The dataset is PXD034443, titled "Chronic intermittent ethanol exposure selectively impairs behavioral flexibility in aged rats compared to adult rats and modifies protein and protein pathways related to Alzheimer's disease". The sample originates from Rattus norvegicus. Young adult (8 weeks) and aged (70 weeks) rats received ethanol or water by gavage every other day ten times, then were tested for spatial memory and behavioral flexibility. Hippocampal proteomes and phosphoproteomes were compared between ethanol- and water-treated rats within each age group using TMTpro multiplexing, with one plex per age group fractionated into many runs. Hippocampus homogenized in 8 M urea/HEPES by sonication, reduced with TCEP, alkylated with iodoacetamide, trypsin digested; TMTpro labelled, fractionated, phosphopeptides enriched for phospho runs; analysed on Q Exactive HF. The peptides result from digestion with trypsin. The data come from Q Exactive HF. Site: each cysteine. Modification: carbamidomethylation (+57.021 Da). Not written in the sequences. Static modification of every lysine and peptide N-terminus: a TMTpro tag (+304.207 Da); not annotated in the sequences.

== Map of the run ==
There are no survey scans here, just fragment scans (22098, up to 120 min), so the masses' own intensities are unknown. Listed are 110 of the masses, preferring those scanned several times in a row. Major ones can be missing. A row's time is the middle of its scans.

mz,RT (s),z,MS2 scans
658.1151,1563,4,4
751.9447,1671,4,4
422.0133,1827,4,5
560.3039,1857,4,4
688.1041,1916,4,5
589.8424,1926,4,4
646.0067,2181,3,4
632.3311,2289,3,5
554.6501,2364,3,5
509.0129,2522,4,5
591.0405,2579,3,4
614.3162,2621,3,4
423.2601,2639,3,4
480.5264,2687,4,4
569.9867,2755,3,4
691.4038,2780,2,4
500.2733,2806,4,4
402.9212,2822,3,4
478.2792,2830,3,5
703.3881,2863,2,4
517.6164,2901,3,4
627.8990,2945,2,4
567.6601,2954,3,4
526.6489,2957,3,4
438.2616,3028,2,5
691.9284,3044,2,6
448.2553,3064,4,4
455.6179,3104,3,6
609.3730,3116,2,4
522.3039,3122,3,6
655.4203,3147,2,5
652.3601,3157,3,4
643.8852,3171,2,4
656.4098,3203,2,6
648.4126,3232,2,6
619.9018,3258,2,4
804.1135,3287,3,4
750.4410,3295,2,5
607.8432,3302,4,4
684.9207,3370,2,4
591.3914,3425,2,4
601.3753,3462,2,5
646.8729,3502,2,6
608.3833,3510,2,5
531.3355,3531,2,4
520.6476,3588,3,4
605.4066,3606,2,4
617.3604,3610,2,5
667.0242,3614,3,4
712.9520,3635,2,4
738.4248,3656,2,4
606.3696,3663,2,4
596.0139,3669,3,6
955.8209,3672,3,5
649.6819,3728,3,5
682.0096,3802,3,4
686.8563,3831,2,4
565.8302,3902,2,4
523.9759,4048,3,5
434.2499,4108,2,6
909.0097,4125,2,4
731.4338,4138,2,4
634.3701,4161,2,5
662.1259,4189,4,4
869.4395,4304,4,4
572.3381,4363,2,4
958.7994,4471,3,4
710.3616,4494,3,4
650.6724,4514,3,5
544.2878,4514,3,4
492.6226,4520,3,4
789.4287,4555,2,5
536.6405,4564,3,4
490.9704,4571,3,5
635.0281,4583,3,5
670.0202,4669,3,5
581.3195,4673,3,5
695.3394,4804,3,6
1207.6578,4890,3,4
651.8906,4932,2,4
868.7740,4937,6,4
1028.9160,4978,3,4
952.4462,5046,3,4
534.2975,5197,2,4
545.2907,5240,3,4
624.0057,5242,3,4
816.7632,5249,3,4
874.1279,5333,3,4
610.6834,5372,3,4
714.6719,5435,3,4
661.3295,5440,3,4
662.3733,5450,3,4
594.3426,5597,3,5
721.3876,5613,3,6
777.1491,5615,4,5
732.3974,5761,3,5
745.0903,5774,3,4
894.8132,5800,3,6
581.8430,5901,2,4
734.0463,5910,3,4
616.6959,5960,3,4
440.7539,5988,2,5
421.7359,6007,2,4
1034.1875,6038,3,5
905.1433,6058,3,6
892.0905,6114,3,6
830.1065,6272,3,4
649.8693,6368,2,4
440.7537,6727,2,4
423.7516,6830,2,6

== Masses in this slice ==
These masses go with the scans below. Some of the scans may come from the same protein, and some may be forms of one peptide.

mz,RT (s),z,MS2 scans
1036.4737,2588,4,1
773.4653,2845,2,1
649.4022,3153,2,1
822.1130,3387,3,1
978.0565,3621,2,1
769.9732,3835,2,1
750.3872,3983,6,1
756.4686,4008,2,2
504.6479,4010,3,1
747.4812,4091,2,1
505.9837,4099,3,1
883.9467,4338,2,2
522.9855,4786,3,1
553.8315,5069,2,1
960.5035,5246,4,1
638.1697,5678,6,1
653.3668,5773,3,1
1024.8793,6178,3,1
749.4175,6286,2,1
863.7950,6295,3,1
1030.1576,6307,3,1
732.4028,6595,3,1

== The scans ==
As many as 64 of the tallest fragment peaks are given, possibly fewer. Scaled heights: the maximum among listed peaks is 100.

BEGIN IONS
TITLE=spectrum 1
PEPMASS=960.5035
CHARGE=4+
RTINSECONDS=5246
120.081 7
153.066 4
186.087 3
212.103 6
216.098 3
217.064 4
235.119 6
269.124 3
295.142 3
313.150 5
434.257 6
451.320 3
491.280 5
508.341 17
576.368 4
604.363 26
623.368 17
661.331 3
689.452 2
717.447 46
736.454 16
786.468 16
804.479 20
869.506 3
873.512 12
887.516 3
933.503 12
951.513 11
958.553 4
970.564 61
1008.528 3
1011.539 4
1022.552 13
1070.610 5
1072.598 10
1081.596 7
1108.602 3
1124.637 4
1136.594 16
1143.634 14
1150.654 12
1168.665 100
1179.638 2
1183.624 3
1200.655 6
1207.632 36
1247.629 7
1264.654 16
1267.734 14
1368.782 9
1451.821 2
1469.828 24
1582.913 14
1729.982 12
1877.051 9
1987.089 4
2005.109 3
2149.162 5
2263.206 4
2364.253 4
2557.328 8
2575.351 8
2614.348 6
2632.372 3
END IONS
Fragment annotation:
* 451.32 = y1
* 508.34 = y2
* 623.37 = y3
* 736.45 = y4
* 873.51 = y5
* 970.56 = y6
* 1168.67 = y8
* 1267.73 = y9
* 1368.78 = y10
* 1469.83 = y11
* 1582.91 = y12
* 1729.98 = y13
* 1877.05 = y14
* 2005.11 = y15
* 2149.16 = y17
* 2263.21 = y18
* 2364.25 = y19
* 2575.35 = y21
* 2632.37 = y22
* 434.26 = b1
* 491.28 = b2
* 604.36 = b3
* 717.45 = b4
* 804.48 = b5
* 951.51 = b6
* 1022.55 = b7
* 1136.59 = b8
* 1207.63 = b9
* 1264.65 = b10
* 1150.65 = y8-18
* 1451.82 = y11-18
* 1987.09 = y15-18
* 2557.33 = y21-18
* 2614.35 = y22-18
* 786.47 = b5-18
* 887.52 = b6-64
* 933.50 = b6-18
* 958.55 = b7-64
* 1072.60 = b8-64
* 1143.63 = b9-64
* 1200.66 = b10-64
* 1247.63 = b10-17
* 576.37 = a3
* 689.45 = a4
* 1108.60 = a8
* 1179.64 = a9
* 186.09 = int AN
* 212.10 = int PN
* 216.10 = int NT
* 235.12 = int PH
* 269.12 = int GPN
* 295.14 = int FF
* 313.15 = int PNT
* 661.33 = int PTPHLD
* 120.08 = immonium F
Peptide call: EGLLSM[Oxidation]ANAGPNTNGSQFFITTVPTPHLDGK
Confidence: high
Could also be: none close
From: Peptidyl-prolyl cis-trans isomerase D (Ppid, Q6DGG0)

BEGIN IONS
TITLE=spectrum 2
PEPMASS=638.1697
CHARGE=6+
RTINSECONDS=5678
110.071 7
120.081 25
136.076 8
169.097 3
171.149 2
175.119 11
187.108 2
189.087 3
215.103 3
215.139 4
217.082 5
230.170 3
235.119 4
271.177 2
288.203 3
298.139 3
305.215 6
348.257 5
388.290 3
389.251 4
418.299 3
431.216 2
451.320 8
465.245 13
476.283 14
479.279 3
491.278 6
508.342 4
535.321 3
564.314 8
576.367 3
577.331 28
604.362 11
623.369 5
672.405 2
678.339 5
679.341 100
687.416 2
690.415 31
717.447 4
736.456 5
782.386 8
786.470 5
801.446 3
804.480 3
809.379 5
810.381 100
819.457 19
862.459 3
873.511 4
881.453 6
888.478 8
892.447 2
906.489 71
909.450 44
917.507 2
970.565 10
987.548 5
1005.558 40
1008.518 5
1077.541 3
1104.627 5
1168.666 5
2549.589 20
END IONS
Against scan 1, this peptide measures about 15.01 Da lighter. Shared peaks include that scan's b5, y1, y2, y3, y4, y5, y6 and y8.
Fragment annotation:
* 451.32 = y1
* 508.34 = y2
* 623.37 = y3
* 736.46 = y4
* 873.51 = y5
* 970.57 = y6
* 1168.67 = y8
* 577.33 = y13^3
* 491.28 = b2
* 604.36 = b3
* 717.45 = b4
* 804.48 = b5
* 786.47 = b5-18
* 917.51 = b6-18
* 576.37 = a3
* 110.07 = immonium H
* 120.08 = immonium F
* 305.22 = tag ion
Peptide call: EGLLSMANAGPNTN[Deamidated]GSQFFITTVPTPHLDGK
Confidence: low
Could also be: EGLLSMAN[Deamidated]AGPNTNGSQFFITTVPTPHLDGK (very low); EGLLSMANAGPN[Deamidated]TNGSQFFITTVPTPHLDGK (very low)
From: Peptidyl-prolyl cis-trans isomerase D (Ppid, Q6DGG0)

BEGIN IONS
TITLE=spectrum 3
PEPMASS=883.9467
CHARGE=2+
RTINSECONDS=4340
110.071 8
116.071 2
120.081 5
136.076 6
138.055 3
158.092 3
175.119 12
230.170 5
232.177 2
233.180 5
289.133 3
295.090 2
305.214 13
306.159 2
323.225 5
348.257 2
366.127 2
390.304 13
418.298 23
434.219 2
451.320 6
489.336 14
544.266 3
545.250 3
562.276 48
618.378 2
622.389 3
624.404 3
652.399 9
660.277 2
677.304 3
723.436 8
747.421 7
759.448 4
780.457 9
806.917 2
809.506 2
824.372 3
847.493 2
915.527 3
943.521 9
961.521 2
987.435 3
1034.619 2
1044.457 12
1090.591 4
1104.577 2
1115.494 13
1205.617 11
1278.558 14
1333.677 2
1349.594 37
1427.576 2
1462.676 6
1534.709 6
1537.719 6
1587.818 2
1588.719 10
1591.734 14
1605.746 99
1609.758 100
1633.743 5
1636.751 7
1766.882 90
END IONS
Fragment annotation:
* 175.12 = y1
* 306.16 = y2
* 434.22 = y3
* 562.28 = y4
* 677.30 = y5
* 824.37 = y6
* 987.44 = y7
* 1044.46 = y8
* 1115.49 = y9
* 1278.56 = y10
* 1349.59 = y11
* 418.30 = b1
* 489.34 = b2
* 652.40 = b3
* 723.44 = b4
* 780.46 = b5
* 943.52 = b6
* 1090.59 = b7
* 1205.62 = b8
* 1333.68 = b9
* 158.09 = y1-17
* 289.13 = y2-17
* 544.27 = y4-18
* 545.25 = y4-17
* 660.28 = y5-17
* 390.30 = a1
* 624.40 = a3
* 915.53 = a6
* 1766.88 = p
* 120.08 = immonium F
* 136.08 = immonium Y
* 305.21 = tag ion
Peptide call: IAYAGYFDQQMR
Confidence: high
Could also be: none close
From: Cytoplasmic dynein 1 heavy chain 1 (Dync1h1, P38650)

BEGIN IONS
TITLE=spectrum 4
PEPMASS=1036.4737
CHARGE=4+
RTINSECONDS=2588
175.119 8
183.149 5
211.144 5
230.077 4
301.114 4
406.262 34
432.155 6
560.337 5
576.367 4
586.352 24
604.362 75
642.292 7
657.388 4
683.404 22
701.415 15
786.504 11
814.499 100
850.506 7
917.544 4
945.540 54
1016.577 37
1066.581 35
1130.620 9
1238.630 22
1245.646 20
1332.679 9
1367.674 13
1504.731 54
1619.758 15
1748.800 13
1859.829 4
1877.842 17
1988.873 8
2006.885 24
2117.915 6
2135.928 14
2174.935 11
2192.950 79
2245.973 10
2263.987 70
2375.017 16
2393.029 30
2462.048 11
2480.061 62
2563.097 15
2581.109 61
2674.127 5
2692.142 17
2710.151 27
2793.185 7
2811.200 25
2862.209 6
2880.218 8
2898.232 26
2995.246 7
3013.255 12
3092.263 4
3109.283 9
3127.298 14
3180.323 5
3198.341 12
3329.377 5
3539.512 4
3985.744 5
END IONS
Fragment annotation:
* 175.12 = y1
* 850.51 = y4
* 1066.58 = y6
* 1238.63 = y8
* 1367.67 = y9
* 1504.73 = y10
* 1619.76 = y11
* 1748.80 = y12
* 1877.84 = y13
* 2006.89 = y14
* 2135.93 = y15
* 2192.95 = y16
* 2263.99 = y17
* 2393.03 = y18
* 2480.06 = y19
* 2581.11 = y20
* 2710.15 = y21
* 2811.20 = y22
* 2898.23 = y23
* 3013.26 = y24
* 3127.30 = y25
* 3198.34 = y26
* 3329.38 = y27
* 3539.51 = y29
* 406.26 = b1
* 604.36 = b3
* 701.42 = b4
* 814.50 = b5
* 945.54 = b6
* 1016.58 = b7
* 1130.62 = b8
* 1245.65 = b9
* 1332.68 = b10
* 1859.83 = y13-18
* 1988.87 = y14-18
* 2117.92 = y15-18
* 2174.94 = y16-18
* 2245.97 = y17-18
* 2375.02 = y18-18
* 2462.05 = y19-18
* 2563.10 = y20-18
* 2692.14 = y21-18
* 2793.19 = y22-18
* 2880.22 = y23-18
* 2995.25 = y24-18
* 3109.28 = y25-18
* 3180.32 = y26-18
* 586.35 = b3-18
* 683.40 = b4-18
* 576.37 = a3
* 786.50 = a5
* 917.54 = a6
* 183.15 = int PL-28
* 211.14 = int PL
* 230.08 = int ND
* 301.11 = int AND
* 432.16 = int MAND
* 642.29 = int PLMAND
Peptide call: TPTPLMANDSTETSEAGEEEEDHEGDSENKER
Confidence: high
Could also be: none close
From: Vesicle amine transport 1-like (Vat1l, M0R3N4)

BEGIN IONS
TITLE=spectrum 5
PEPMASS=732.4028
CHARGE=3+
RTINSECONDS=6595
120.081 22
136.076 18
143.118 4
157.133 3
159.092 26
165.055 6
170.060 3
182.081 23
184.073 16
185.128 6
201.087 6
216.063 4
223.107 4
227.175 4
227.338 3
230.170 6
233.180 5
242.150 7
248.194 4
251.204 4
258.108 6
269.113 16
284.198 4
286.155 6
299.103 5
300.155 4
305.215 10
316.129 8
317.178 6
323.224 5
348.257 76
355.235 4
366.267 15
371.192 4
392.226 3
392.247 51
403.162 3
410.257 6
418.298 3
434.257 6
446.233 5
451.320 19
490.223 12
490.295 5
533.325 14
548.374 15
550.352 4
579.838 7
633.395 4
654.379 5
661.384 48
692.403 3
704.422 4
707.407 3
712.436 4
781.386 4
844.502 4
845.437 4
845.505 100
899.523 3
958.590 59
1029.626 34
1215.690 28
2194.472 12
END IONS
Fragment annotation:
* 182.08 = y1
* 269.11 = y2
* 434.26 = b1
* 533.33 = b2
* 661.38 = b3
* 845.51 = b5
* 958.59 = b6
* 1029.63 = b7
* 1215.69 = b9
* 633.40 = a3
* 157.13 = int AL-28
* 185.13 = int AL
* 201.09 = int AE
* 227.18 = int LI
* 242.15 = int GIA
* 258.11 = int AEG
* 284.20 = int ALV
* 286.16 = int VW
* 300.16 = int EGI
* 316.13 = int WE
* 355.24 = int GIAL
* 371.19 = int IAEG
* 403.16 = int WES
* 136.08 = immonium Y
* 159.09 = immonium W
* 305.22 = tag ion
Peptide call: EVQALIAEGIALVWESY
Confidence: high
Could also be: none close
From: Cytoplasmic dynein 1 heavy chain 1 (Dync1h1, P38650)

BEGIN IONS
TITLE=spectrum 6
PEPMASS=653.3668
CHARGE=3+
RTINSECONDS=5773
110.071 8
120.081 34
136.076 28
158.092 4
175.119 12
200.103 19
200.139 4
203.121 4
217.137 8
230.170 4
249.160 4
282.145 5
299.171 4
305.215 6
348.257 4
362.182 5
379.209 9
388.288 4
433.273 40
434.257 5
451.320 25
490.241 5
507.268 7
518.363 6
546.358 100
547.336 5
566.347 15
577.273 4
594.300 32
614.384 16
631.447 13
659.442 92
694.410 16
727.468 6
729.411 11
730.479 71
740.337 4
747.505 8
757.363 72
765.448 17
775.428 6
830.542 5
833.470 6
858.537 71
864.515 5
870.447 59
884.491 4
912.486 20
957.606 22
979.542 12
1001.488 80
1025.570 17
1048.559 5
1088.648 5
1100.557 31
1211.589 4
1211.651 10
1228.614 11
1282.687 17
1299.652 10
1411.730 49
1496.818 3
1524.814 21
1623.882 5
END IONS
Fragment annotation:
* 175.12 = y1
* 379.21 = y3
* 507.27 = y4
* 594.30 = y5
* 757.36 = y6
* 870.45 = y7
* 1001.49 = y8
* 1100.56 = y9
* 1228.61 = y10
* 1299.65 = y11
* 433.27 = b1
* 546.36 = b2
* 659.44 = b3
* 730.48 = b4
* 858.54 = b5
* 957.61 = b6
* 1088.65 = b7
* 158.09 = y1-17
* 362.18 = y3-17
* 490.24 = y4-17
* 577.27 = y5-17
* 740.34 = y6-17
* 1211.59 = y10-17
* 518.36 = a2
* 631.45 = a3
* 830.54 = a5
* 979.54 = p^2
* 200.10 = int AQ
* 299.17 = int AQV
* 120.08 = immonium F
* 136.08 = immonium Y
* 305.22 = tag ion
Peptide call: QLIAQVMLYSQGFR
Confidence: high
Could also be: none close
From: Cytoplasmic dynein 1 heavy chain 1 (Dync1h1, P38650)
Probable second peptide in the scan: AAEQAHLWAELVFLYDK, charge 4, m/z 653.86; its peaks: y1 451.32, y2 566.35, y3 729.41, b5 775.43, b6 912.49, b7 1025.57, b8 1211.65, b9 1282.69, b10 1411.73, b11 1524.81, b12 1623.88

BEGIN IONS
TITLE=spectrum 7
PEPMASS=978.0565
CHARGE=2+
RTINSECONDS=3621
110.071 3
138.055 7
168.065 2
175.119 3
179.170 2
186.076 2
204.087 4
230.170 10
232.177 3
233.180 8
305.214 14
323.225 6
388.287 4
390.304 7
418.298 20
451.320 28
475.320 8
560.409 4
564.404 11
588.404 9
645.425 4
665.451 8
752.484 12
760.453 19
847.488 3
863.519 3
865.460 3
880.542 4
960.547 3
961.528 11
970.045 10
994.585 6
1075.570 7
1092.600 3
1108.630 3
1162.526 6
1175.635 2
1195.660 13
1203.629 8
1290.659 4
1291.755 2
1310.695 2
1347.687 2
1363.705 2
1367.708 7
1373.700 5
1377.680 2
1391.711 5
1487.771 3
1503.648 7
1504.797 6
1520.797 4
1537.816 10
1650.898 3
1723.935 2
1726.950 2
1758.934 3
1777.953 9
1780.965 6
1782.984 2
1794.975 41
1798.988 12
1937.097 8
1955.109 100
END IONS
Fragment annotation:
* 451.32 = y1
* 564.40 = y2
* 665.45 = y3
* 752.48 = y4
* 880.54 = y5
* 994.59 = y6
* 1108.63 = y7
* 1195.66 = y8
* 1310.70 = y9
* 1367.71 = y10
* 1537.82 = y12
* 418.30 = b1
* 475.32 = b2
* 588.40 = b3
* 645.43 = b4
* 760.45 = b5
* 847.49 = b6
* 961.53 = b7
* 1075.57 = b8
* 1203.63 = b9
* 1290.66 = b10
* 1391.71 = b11
* 1504.80 = b12
* 863.52 = y5-17
* 1520.80 = y12-17
* 1373.70 = b11-18
* 1487.77 = b12-17
* 390.30 = a1
* 560.41 = a3
* 1175.64 = a9
* 1363.71 = a11
* 1955.11 = p
* 305.21 = tag ion
Peptide call: LGLGDSNNQSTLK
Confidence: high
Could also be: none close
From: HECT and RLD domain containing E3 ubiquitin protein ligase family member 1 (Herc1, A0A0G2JTT6)

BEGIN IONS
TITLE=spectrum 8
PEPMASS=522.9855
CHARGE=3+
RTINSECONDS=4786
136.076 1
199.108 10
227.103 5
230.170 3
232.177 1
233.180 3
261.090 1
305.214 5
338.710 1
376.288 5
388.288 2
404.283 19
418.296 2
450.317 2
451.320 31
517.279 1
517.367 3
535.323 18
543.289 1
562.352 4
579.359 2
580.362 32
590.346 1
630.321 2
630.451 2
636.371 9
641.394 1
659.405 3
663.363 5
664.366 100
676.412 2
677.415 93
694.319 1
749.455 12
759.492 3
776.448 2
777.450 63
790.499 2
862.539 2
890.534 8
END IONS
Fragment annotation:
* 451.32 = y1
* 580.36 = y2
* 677.42 = y3
* 790.50 = y4
* 404.28 = b1
* 535.32 = b2
* 664.37 = b3
* 777.45 = b4
* 890.53 = b5
* 562.35 = y2-18
* 659.41 = y3-18
* 376.29 = a1
* 636.37 = a3
* 749.46 = a4
* 862.54 = a5
* 199.11 = int PE-28
* 227.10 = int PE
* 261.09 = int ME
* 305.21 = tag ion
Peptide call: VMELLPEK
Confidence: high
Could also be: none close
From: Rab3 GTPase-activating protein non-catalytic subunit (Rab3gap2, Q5U1Z0)

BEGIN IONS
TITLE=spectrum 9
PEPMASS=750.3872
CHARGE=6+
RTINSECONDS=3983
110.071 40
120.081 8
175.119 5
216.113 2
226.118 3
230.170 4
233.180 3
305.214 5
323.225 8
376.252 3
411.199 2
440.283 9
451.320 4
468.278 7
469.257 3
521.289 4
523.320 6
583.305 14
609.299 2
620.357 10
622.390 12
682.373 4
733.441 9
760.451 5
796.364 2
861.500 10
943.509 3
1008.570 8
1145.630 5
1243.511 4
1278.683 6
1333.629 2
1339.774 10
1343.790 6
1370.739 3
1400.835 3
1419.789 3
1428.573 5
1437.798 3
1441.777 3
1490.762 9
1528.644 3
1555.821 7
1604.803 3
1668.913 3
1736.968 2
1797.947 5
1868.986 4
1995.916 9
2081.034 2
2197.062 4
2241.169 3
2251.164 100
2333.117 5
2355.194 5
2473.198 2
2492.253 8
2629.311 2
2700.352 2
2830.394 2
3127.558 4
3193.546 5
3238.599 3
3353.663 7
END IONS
Fragment annotation:
* 451.32 = y1
* 1278.68 = y20^2
* 376.25 = b1
* 760.45 = b5
* 861.50 = b6
* 120.08 = immonium F
* 305.21 = tag ion
Peptide call: AAEALTN[Deamidated]GAQFPESFTVPDLEPVPEDELVLLMDNSK at M+1
Confidence: low
Could also be: AAEALTNGAQFPESFTVPDLEPVPEDELVLLMDN[Deamidated]SK at M+1 (very low)
From: HECT and RLD domain containing E3 ubiquitin protein ligase family member 1 (Herc1, A0A0G2JTT6), if the peptide is right

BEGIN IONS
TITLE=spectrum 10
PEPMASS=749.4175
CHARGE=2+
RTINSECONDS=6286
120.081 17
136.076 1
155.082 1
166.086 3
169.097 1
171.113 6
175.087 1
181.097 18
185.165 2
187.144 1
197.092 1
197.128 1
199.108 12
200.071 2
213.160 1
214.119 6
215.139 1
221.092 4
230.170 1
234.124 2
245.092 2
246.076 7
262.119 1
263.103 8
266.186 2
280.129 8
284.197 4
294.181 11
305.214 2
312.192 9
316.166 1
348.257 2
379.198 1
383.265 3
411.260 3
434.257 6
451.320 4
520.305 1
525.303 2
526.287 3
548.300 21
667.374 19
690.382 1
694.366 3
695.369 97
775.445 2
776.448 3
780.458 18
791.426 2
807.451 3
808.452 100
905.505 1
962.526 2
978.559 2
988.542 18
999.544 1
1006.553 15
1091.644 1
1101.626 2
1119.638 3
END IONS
Fragment annotation:
* 166.09 = y1
* 280.13 = y2
* 379.20 = y3
* 690.38 = y6
* 434.26 = b1
* 548.30 = b2
* 695.37 = b3
* 808.45 = b4
* 905.51 = b5
* 1006.55 = b6
* 1119.64 = b7
* 262.12 = y2-18
* 263.10 = y2-17
* 791.43 = b4-17
* 988.54 = b6-18
* 1101.63 = b7-18
* 520.31 = a2
* 667.37 = a3
* 780.46 = a4
* 978.56 = a6
* 1091.64 = a7
* 171.11 = int PT-28
* 181.10 = int PT-18
* 185.17 = int IV-28
* 187.14 = int TI-28
* 197.13 = int TI-18
* 199.11 = int PT
* 213.16 = int IV
* 214.12 = int VN
* 215.14 = int TI
* 294.18 = int IPT-18
* 312.19 = int IPT
* 411.26 = int PTIV
* 525.30 = int PTIVN
* 120.08 = immonium F
* 305.21 = tag ion
Peptide call: ENFIPTIVNF
Confidence: high
Could also be: none close
From: Cytoplasmic dynein 1 heavy chain 1 (Dync1h1, P38650)

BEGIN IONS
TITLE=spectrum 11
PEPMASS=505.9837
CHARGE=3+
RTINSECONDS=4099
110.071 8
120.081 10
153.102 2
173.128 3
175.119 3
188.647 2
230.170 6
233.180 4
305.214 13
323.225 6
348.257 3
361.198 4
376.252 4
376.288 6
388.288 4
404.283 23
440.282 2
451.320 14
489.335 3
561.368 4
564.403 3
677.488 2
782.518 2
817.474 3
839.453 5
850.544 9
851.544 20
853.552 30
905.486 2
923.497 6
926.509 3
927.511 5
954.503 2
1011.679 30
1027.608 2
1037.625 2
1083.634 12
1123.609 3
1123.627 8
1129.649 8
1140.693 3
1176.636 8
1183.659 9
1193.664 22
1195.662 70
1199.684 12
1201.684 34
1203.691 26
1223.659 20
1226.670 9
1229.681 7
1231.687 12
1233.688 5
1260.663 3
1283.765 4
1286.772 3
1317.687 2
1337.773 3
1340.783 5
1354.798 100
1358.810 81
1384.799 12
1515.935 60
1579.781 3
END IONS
Fragment annotation:
* 451.32 = y1
* 564.40 = y2
* 677.49 = y3
* 1027.61 = y6
* 1140.69 = y7
* 376.25 = b1
* 489.34 = b2
* 839.45 = b5
* 348.26 = a1
* 1515.94 = p
* 305.21 = tag ion
Peptide call: AIQAELLK with a sodium ion in place of a proton (+21.982 Da); the site is not settled
Confidence: low
Could also be: none close
From: Peptidyl-prolyl cis-trans isomerase D (Ppid, Q6DGG0), if the peptide is right

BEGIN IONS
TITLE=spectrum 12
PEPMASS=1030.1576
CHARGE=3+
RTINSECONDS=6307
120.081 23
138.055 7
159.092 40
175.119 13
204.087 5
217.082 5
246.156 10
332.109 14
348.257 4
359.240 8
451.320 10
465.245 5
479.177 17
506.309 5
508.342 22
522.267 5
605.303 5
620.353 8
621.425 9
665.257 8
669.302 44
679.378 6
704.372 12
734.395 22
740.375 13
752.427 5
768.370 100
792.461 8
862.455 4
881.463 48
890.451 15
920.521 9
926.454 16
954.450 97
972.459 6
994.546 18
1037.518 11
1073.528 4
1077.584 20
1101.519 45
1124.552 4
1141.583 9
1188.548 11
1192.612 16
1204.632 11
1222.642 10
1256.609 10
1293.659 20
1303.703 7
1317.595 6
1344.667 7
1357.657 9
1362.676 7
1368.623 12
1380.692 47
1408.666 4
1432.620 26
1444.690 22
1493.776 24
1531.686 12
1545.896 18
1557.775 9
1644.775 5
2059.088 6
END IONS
Fragment annotation:
* 175.12 = y1
* 246.16 = y2
* 359.24 = y3
* 506.31 = y4
* 620.35 = y5
* 734.40 = y6
* 881.46 = y7
* 994.55 = y8
* 1141.58 = y9
* 1256.61 = y10
* 1357.66 = y11
* 1444.69 = y12
* 1557.78 = y13
* 465.25 = b1
* 522.27 = b2
* 669.30 = b3
* 768.37 = b4
* 954.45 = b5
* 1101.52 = b6
* 1188.55 = b7
* 1317.60 = b8
* 1432.62 = b9
* 1531.69 = b10
* 1644.78 = b11
* 1077.58 = y9-64
* 1124.55 = y9-17
* 1192.61 = y10-64
* 1293.66 = y11-64
* 1380.69 = y12-64
* 1493.78 = y13-64
* 605.30 = b3-64
* 704.37 = b4-64
* 890.45 = b5-64
* 1037.52 = b6-64
* 1368.62 = b9-64
* 740.38 = a4
* 926.45 = a5
* 1073.53 = a6
* 217.08 = int SE
* 332.11 = int SED
* 479.18 = int FSED
* 120.08 = immonium F
* 159.09 = immonium W
Peptide call: CGM[Oxidation]VWFSEDVLSTDM[Oxidation]IFNNFLAR
Confidence: high
Could also be: none close
From: a variant or close relative of Cytoplasmic dynein 1 heavy chain 1 (Dync1h1, P38650)

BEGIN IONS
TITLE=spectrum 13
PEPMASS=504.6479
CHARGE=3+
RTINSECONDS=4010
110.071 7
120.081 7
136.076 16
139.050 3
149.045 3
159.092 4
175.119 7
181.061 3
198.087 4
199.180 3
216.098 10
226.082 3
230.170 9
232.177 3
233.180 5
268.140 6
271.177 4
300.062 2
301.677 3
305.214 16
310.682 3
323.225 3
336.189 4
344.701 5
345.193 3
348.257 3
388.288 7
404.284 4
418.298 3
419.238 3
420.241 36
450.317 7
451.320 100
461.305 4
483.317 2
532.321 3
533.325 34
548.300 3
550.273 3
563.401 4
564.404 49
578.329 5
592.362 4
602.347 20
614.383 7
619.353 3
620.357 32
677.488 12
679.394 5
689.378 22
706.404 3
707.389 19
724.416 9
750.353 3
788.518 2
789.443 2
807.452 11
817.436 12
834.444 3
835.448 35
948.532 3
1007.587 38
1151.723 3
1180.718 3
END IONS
Fragment annotation:
* 451.32 = y1
* 564.40 = y2
* 677.49 = y3
* 420.24 = b1
* 533.33 = b2
* 620.36 = b3
* 707.39 = b4
* 835.45 = b5
* 948.53 = b6
* 788.52 = y4-17
* 602.35 = b3-18
* 689.38 = b4-18
* 817.44 = b5-18
* 592.36 = a3
* 679.39 = a4
* 807.45 = a5
* 198.09 = int SQ-18
* 216.10 = int SQ
* 305.21 = tag ion
Peptide call: DLSSQLLK
Confidence: high
Could also be: none close
From: Cytoplasmic dynein 1 heavy chain 1 (Dync1h1, P38650)

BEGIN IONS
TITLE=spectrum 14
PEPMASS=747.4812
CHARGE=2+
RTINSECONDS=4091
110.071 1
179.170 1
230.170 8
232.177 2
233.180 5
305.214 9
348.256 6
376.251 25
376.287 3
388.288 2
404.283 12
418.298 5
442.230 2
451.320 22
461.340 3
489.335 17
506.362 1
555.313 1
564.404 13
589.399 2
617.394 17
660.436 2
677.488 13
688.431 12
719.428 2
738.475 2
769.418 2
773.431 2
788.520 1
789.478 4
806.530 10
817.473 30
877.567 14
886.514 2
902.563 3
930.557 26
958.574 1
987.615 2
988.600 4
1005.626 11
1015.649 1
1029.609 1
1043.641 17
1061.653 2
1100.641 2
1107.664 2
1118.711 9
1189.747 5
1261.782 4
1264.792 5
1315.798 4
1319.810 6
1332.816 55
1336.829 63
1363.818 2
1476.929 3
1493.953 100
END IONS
Fragment annotation:
* 451.32 = y1
* 564.40 = y2
* 677.49 = y3
* 806.53 = y4
* 877.57 = y5
* 1005.63 = y6
* 1118.71 = y7
* 376.25 = b1
* 489.34 = b2
* 617.39 = b3
* 688.43 = b4
* 817.47 = b5
* 930.56 = b6
* 1043.64 = b7
* 788.52 = y4-18
* 987.62 = y6-18
* 988.60 = y6-17
* 348.26 = a1
* 461.34 = a2
* 589.40 = a3
* 660.44 = a4
* 789.48 = a5
* 902.56 = a6
* 1015.65 = a7
* 738.48 = p-18^2
* 1493.95 = p
* 442.23 = int IQAE
* 305.21 = tag ion
Peptide call: AIQAELLK
Confidence: high
Could also be: none close
From: Peptidyl-prolyl cis-trans isomerase D (Ppid, Q6DGG0)

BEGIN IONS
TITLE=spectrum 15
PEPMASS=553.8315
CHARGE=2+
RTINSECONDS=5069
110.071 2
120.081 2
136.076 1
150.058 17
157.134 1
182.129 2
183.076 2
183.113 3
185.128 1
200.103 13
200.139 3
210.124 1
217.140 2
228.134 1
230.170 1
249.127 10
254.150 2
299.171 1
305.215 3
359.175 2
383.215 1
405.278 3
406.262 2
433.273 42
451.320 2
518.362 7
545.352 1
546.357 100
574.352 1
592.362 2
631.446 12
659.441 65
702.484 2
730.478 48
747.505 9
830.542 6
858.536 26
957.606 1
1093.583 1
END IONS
Against scan 6, the neutral mass is about 851.43 Da lighter. The peaks in common include scan 6's b1, b2, b3, b4, b5 and b6. Moved by the same mass: scan 6's y8 to 150.06 (y1 here), y9 to 249.13 (y2 here).
Fragment annotation:
* 150.06 = y1
* 249.13 = y2
* 433.27 = b1
* 546.36 = b2
* 659.44 = b3
* 730.48 = b4
* 858.54 = b5
* 957.61 = b6
* 359.18 = y3-18
* 405.28 = a1
* 518.36 = a2
* 631.45 = a3
* 702.48 = a4
* 830.54 = a5
* 157.13 = int IA-28
* 185.13 = int IA
* 200.10 = int AQ
* 200.14 = int QV-28
* 228.13 = int QV
* 299.17 = int AQV
* 305.22 = tag ion
Peptide call: QLIAQVM
Confidence: high
Could also be: none close
From: Cytoplasmic dynein 1 heavy chain 1 (Dync1h1, P38650)

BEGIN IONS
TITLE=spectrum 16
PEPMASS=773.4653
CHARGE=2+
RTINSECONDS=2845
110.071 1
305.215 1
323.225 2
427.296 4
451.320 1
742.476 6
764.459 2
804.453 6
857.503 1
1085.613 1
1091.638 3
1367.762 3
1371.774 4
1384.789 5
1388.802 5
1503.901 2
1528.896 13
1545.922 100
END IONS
Fragment annotation: no ion series assigned
Peptide call: no reliable match

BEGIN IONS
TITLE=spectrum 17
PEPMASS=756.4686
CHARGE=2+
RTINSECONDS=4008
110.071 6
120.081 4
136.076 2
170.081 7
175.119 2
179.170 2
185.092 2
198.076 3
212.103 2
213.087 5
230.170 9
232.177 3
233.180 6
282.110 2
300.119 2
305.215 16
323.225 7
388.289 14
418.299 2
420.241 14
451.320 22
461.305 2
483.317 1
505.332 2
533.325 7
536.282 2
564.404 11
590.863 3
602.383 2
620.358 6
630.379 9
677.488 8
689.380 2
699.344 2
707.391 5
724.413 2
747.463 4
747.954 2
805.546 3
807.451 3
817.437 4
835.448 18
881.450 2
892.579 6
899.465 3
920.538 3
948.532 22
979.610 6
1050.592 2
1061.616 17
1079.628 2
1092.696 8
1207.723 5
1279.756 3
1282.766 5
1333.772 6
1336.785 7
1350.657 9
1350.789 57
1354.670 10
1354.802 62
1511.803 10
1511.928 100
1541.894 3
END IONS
The same neutral mass as scan 13, in a different charge state and at about the same time. Shared peaks include that scan's b2, b3, b4, b5, b6, y1, y2 and y3.
Fragment annotation:
* 451.32 = y1
* 564.40 = y2
* 677.49 = y3
* 805.55 = y4
* 892.58 = y5
* 979.61 = y6
* 1092.70 = y7
* 420.24 = b1
* 533.33 = b2
* 620.36 = b3
* 707.39 = b4
* 835.45 = b5
* 948.53 = b6
* 1061.62 = b7
* 689.38 = b4-18
* 817.44 = b5-18
* 505.33 = a2
* 807.45 = a5
* 920.54 = a6
* 747.46 = p-18^2
* 747.95 = p-17^2
* 1511.93 = p
* 305.22 = tag ion
Peptide call: DLSSQLLK
Confidence: high
Could also be: none close
From: Cytoplasmic dynein 1 heavy chain 1 (Dync1h1, P38650)

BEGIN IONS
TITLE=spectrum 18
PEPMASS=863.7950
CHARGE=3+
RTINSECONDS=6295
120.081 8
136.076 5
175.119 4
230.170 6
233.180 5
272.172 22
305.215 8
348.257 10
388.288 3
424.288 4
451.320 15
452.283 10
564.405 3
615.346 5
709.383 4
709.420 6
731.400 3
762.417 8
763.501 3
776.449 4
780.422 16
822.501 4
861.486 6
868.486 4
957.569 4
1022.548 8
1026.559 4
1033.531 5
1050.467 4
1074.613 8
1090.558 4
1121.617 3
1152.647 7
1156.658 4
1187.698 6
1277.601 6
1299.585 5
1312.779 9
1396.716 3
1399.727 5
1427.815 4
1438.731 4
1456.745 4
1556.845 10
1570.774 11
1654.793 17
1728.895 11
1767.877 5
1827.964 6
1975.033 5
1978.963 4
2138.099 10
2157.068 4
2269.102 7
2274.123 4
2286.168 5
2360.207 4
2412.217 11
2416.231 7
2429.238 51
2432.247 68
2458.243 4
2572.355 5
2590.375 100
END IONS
Fragment annotation:
* 451.32 = y1
* 709.42 = y4
* 822.50 = y5
* 1312.78 = y9
* 1427.82 = y10
* 1556.85 = y11
* 1728.90 = y13
* 1827.96 = y14
* 1975.03 = y15
* 2138.10 = y16
* 452.28 = b1
* 615.35 = b2
* 762.42 = b3
* 861.49 = b4
* 1033.53 = b6
* 1277.60 = b8
* 1654.79 = b11
* 1767.88 = b12
* 424.29 = a1
* 120.08 = immonium F
* 136.08 = immonium Y
* 305.22 = tag ion
Peptide call: FYFVGDEDLLEIIGNSK and a sodium ion in place of a proton (+21.982 Da), position not fixed by the fragments
Confidence: fairly high
Could also be: none close
From: Cytoplasmic dynein 1 heavy chain 1 (Dync1h1, P38650)

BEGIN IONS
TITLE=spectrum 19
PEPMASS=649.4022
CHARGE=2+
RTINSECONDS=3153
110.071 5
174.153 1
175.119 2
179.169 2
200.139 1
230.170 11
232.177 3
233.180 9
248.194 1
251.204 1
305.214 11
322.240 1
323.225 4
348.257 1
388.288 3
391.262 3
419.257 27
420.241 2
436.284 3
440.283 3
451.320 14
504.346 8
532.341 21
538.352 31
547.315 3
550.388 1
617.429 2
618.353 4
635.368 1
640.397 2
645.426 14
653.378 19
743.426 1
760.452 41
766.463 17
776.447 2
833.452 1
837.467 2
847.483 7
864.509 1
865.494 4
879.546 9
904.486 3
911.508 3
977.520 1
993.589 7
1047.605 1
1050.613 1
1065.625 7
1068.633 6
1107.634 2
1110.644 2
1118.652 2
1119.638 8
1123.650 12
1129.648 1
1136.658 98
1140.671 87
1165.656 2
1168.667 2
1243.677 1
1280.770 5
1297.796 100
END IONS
Fragment annotation:
* 451.32 = y1
* 538.35 = y2
* 653.38 = y3
* 766.46 = y4
* 879.55 = y5
* 419.26 = b2
* 532.34 = b3
* 645.43 = b4
* 760.45 = b5
* 847.48 = b6
* 635.37 = y3-18
* 391.26 = a2
* 504.35 = a3
* 617.43 = a4
* 640.40 = p-18^2
* 1297.80 = p
* 305.21 = tag ion
Peptide call: GGLIDSK
Confidence: high
Could also be: none close
From: Glutamate receptor ionotropic, kainate 2 (Grik2, P42260) (or a close relative)

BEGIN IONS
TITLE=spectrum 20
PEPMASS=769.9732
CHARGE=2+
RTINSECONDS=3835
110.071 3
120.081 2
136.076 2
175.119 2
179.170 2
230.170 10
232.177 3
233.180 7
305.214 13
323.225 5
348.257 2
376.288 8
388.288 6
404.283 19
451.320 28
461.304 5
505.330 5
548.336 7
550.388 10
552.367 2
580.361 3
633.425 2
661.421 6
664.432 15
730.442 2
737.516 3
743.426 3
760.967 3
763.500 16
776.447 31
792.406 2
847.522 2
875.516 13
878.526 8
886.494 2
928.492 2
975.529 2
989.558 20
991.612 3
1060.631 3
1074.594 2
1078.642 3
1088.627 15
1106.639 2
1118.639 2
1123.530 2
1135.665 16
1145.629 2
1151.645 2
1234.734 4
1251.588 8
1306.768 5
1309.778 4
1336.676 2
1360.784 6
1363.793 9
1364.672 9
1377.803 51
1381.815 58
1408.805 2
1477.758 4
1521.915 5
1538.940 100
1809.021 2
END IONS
Fragment annotation:
* 451.32 = y1
* 550.39 = y2
* 664.43 = y3
* 763.50 = y4
* 878.53 = y5
* 991.61 = y6
* 1078.64 = y7
* 1135.67 = y8
* 404.28 = b1
* 461.30 = b2
* 548.34 = b3
* 661.42 = b4
* 776.45 = b5
* 875.52 = b6
* 989.56 = b7
* 1088.63 = b8
* 1060.63 = y7-18
* 1118.64 = y8-17
* 376.29 = a1
* 633.43 = a4
* 847.52 = a6
* 760.97 = p-18^2
* 1538.94 = p
* 305.21 = tag ion
Peptide call: VGSLDVNVK
Confidence: high
Could also be: none close
From: AHNAK nucleoprotein (Ahnak, A0ABK0LFP9)

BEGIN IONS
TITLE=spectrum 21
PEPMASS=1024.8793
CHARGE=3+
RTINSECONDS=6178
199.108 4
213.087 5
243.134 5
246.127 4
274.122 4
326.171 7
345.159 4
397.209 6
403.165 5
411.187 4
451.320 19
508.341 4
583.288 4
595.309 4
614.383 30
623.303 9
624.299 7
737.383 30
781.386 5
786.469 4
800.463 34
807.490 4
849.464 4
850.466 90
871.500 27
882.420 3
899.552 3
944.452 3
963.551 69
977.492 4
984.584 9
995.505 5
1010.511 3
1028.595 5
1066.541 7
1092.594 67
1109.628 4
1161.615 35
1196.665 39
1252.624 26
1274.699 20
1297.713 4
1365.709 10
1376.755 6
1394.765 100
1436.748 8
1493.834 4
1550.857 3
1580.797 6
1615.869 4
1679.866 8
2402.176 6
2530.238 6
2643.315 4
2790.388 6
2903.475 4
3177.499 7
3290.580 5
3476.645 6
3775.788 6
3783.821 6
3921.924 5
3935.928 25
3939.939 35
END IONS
Fragment annotation: no ion series assigned
Peptide call: none found

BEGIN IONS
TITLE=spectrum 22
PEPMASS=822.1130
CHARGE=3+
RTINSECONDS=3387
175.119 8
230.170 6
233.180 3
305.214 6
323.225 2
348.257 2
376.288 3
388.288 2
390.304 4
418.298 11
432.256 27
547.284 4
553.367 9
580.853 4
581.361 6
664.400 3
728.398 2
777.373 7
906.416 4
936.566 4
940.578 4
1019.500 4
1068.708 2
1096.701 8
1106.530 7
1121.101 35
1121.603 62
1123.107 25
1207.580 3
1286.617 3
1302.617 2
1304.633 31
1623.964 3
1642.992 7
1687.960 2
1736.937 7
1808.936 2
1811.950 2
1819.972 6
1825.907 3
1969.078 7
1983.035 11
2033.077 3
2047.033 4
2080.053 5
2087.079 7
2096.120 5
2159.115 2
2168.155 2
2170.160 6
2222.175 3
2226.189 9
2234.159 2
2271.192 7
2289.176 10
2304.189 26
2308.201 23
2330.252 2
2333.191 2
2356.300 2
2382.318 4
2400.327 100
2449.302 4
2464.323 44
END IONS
Fragment annotation:
* 175.12 = y1
* 432.26 = y4
* 547.28 = y5
* 777.37 = y7
* 906.42 = y8
* 1019.50 = y9
* 1106.53 = y10
* 1207.58 = y11
* 1304.63 = y12
* 1736.94 = y13
* 2047.03 = y15
* 418.30 = b1
* 581.36 = b2
* 728.40 = b3
* 580.85 = b4^2
* 1687.96 = b9
* 2033.08 = b12
* 1286.62 = y12-18
* 1819.97 = y14-64
* 1983.04 = y15-64
* 664.40 = b3-64
* 1096.70 = b4-64
* 1623.96 = b9-64
* 1969.08 = b12-64
* 2159.12 = b14-18
* 390.30 = a1
* 553.37 = a2
* 2464.32 = p
* 305.21 = tag ion
Peptide call: LYM[Oxidation]KPTSLETEDGSIR
Confidence: high
Could also be: none close
From: Elongator complex protein 2 (Elp2, Q496Z0)

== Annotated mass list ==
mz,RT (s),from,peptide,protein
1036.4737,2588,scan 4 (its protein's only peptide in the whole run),TPTPLMANDSTETSEAGEEEEDHEGDSENKER,Vat1l (rests on one peptide)
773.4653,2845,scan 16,no label,-
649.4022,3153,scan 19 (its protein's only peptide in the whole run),GGLIDSK,Grik2 (or a close relative) (rests on one peptide)
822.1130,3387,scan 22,LYM[Oxidation]KPTSLETEDGSIR,Elp2
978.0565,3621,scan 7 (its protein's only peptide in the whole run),LGLGDSNNQSTLK,Herc1 (rests on one peptide)
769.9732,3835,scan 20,VGSLDVNVK,Ahnak
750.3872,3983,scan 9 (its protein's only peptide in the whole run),AAEALTN[Deamidated]GAQFPESFTVPDLEPVPEDELVLLMDNSK at M+1 (only a guess),"Herc1, if the peptide is right (rests on one peptide)"
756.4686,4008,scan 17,DLSSQLLK,Dync1h1
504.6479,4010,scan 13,DLSSQLLK,Dync1h1
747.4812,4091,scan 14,AIQAELLK,Ppid
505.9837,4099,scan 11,"AIQAELLK plus a sodium ion in place of a proton (+21.982 Da), site not determined (only a guess)","Ppid, if the peptide is right"
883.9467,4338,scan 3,IAYAGYFDQQMR,Dync1h1
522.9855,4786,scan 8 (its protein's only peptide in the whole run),VMELLPEK,Rab3gap2 (rests on one peptide)
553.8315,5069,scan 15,QLIAQVM,Dync1h1
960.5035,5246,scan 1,EGLLSM[Oxidation]ANAGPNTNGSQFFITTVPTPHLDGK,Ppid
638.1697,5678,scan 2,EGLLSMANAGPNTN[Deamidated]GSQFFITTVPTPHLDGK (uncertain),Ppid
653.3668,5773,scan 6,QLIAQVMLYSQGFR,Dync1h1
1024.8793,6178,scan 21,no label,-
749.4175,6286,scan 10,ENFIPTIVNF,Dync1h1
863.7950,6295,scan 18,"FYFVGDEDLLEIIGNSK plus a sodium ion in place of a proton (+21.982 Da), site not determined",Dync1h1
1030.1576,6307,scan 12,CGM[Oxidation]VWFSEDVLSTDM[Oxidation]IFNNFLAR,a variant or close relative of Dync1h1
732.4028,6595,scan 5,EVQALIAEGIALVWESY,Dync1h1

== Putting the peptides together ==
- Scans 1, 2 and 14: 2 peptides of Peptidyl-prolyl cis-trans isomerase D (Ppid, Q6DGG0). These scans cover residues 115-145 and 342-349 of its 370 residues. Scan 11 may belong here too.
- Scans 3, 5, 6, 10, 12, 13, 15, 17 and 18: 8 peptides of Cytoplasmic dynein 1 heavy chain 1 (Dync1h1, P38650) or of its close relatives.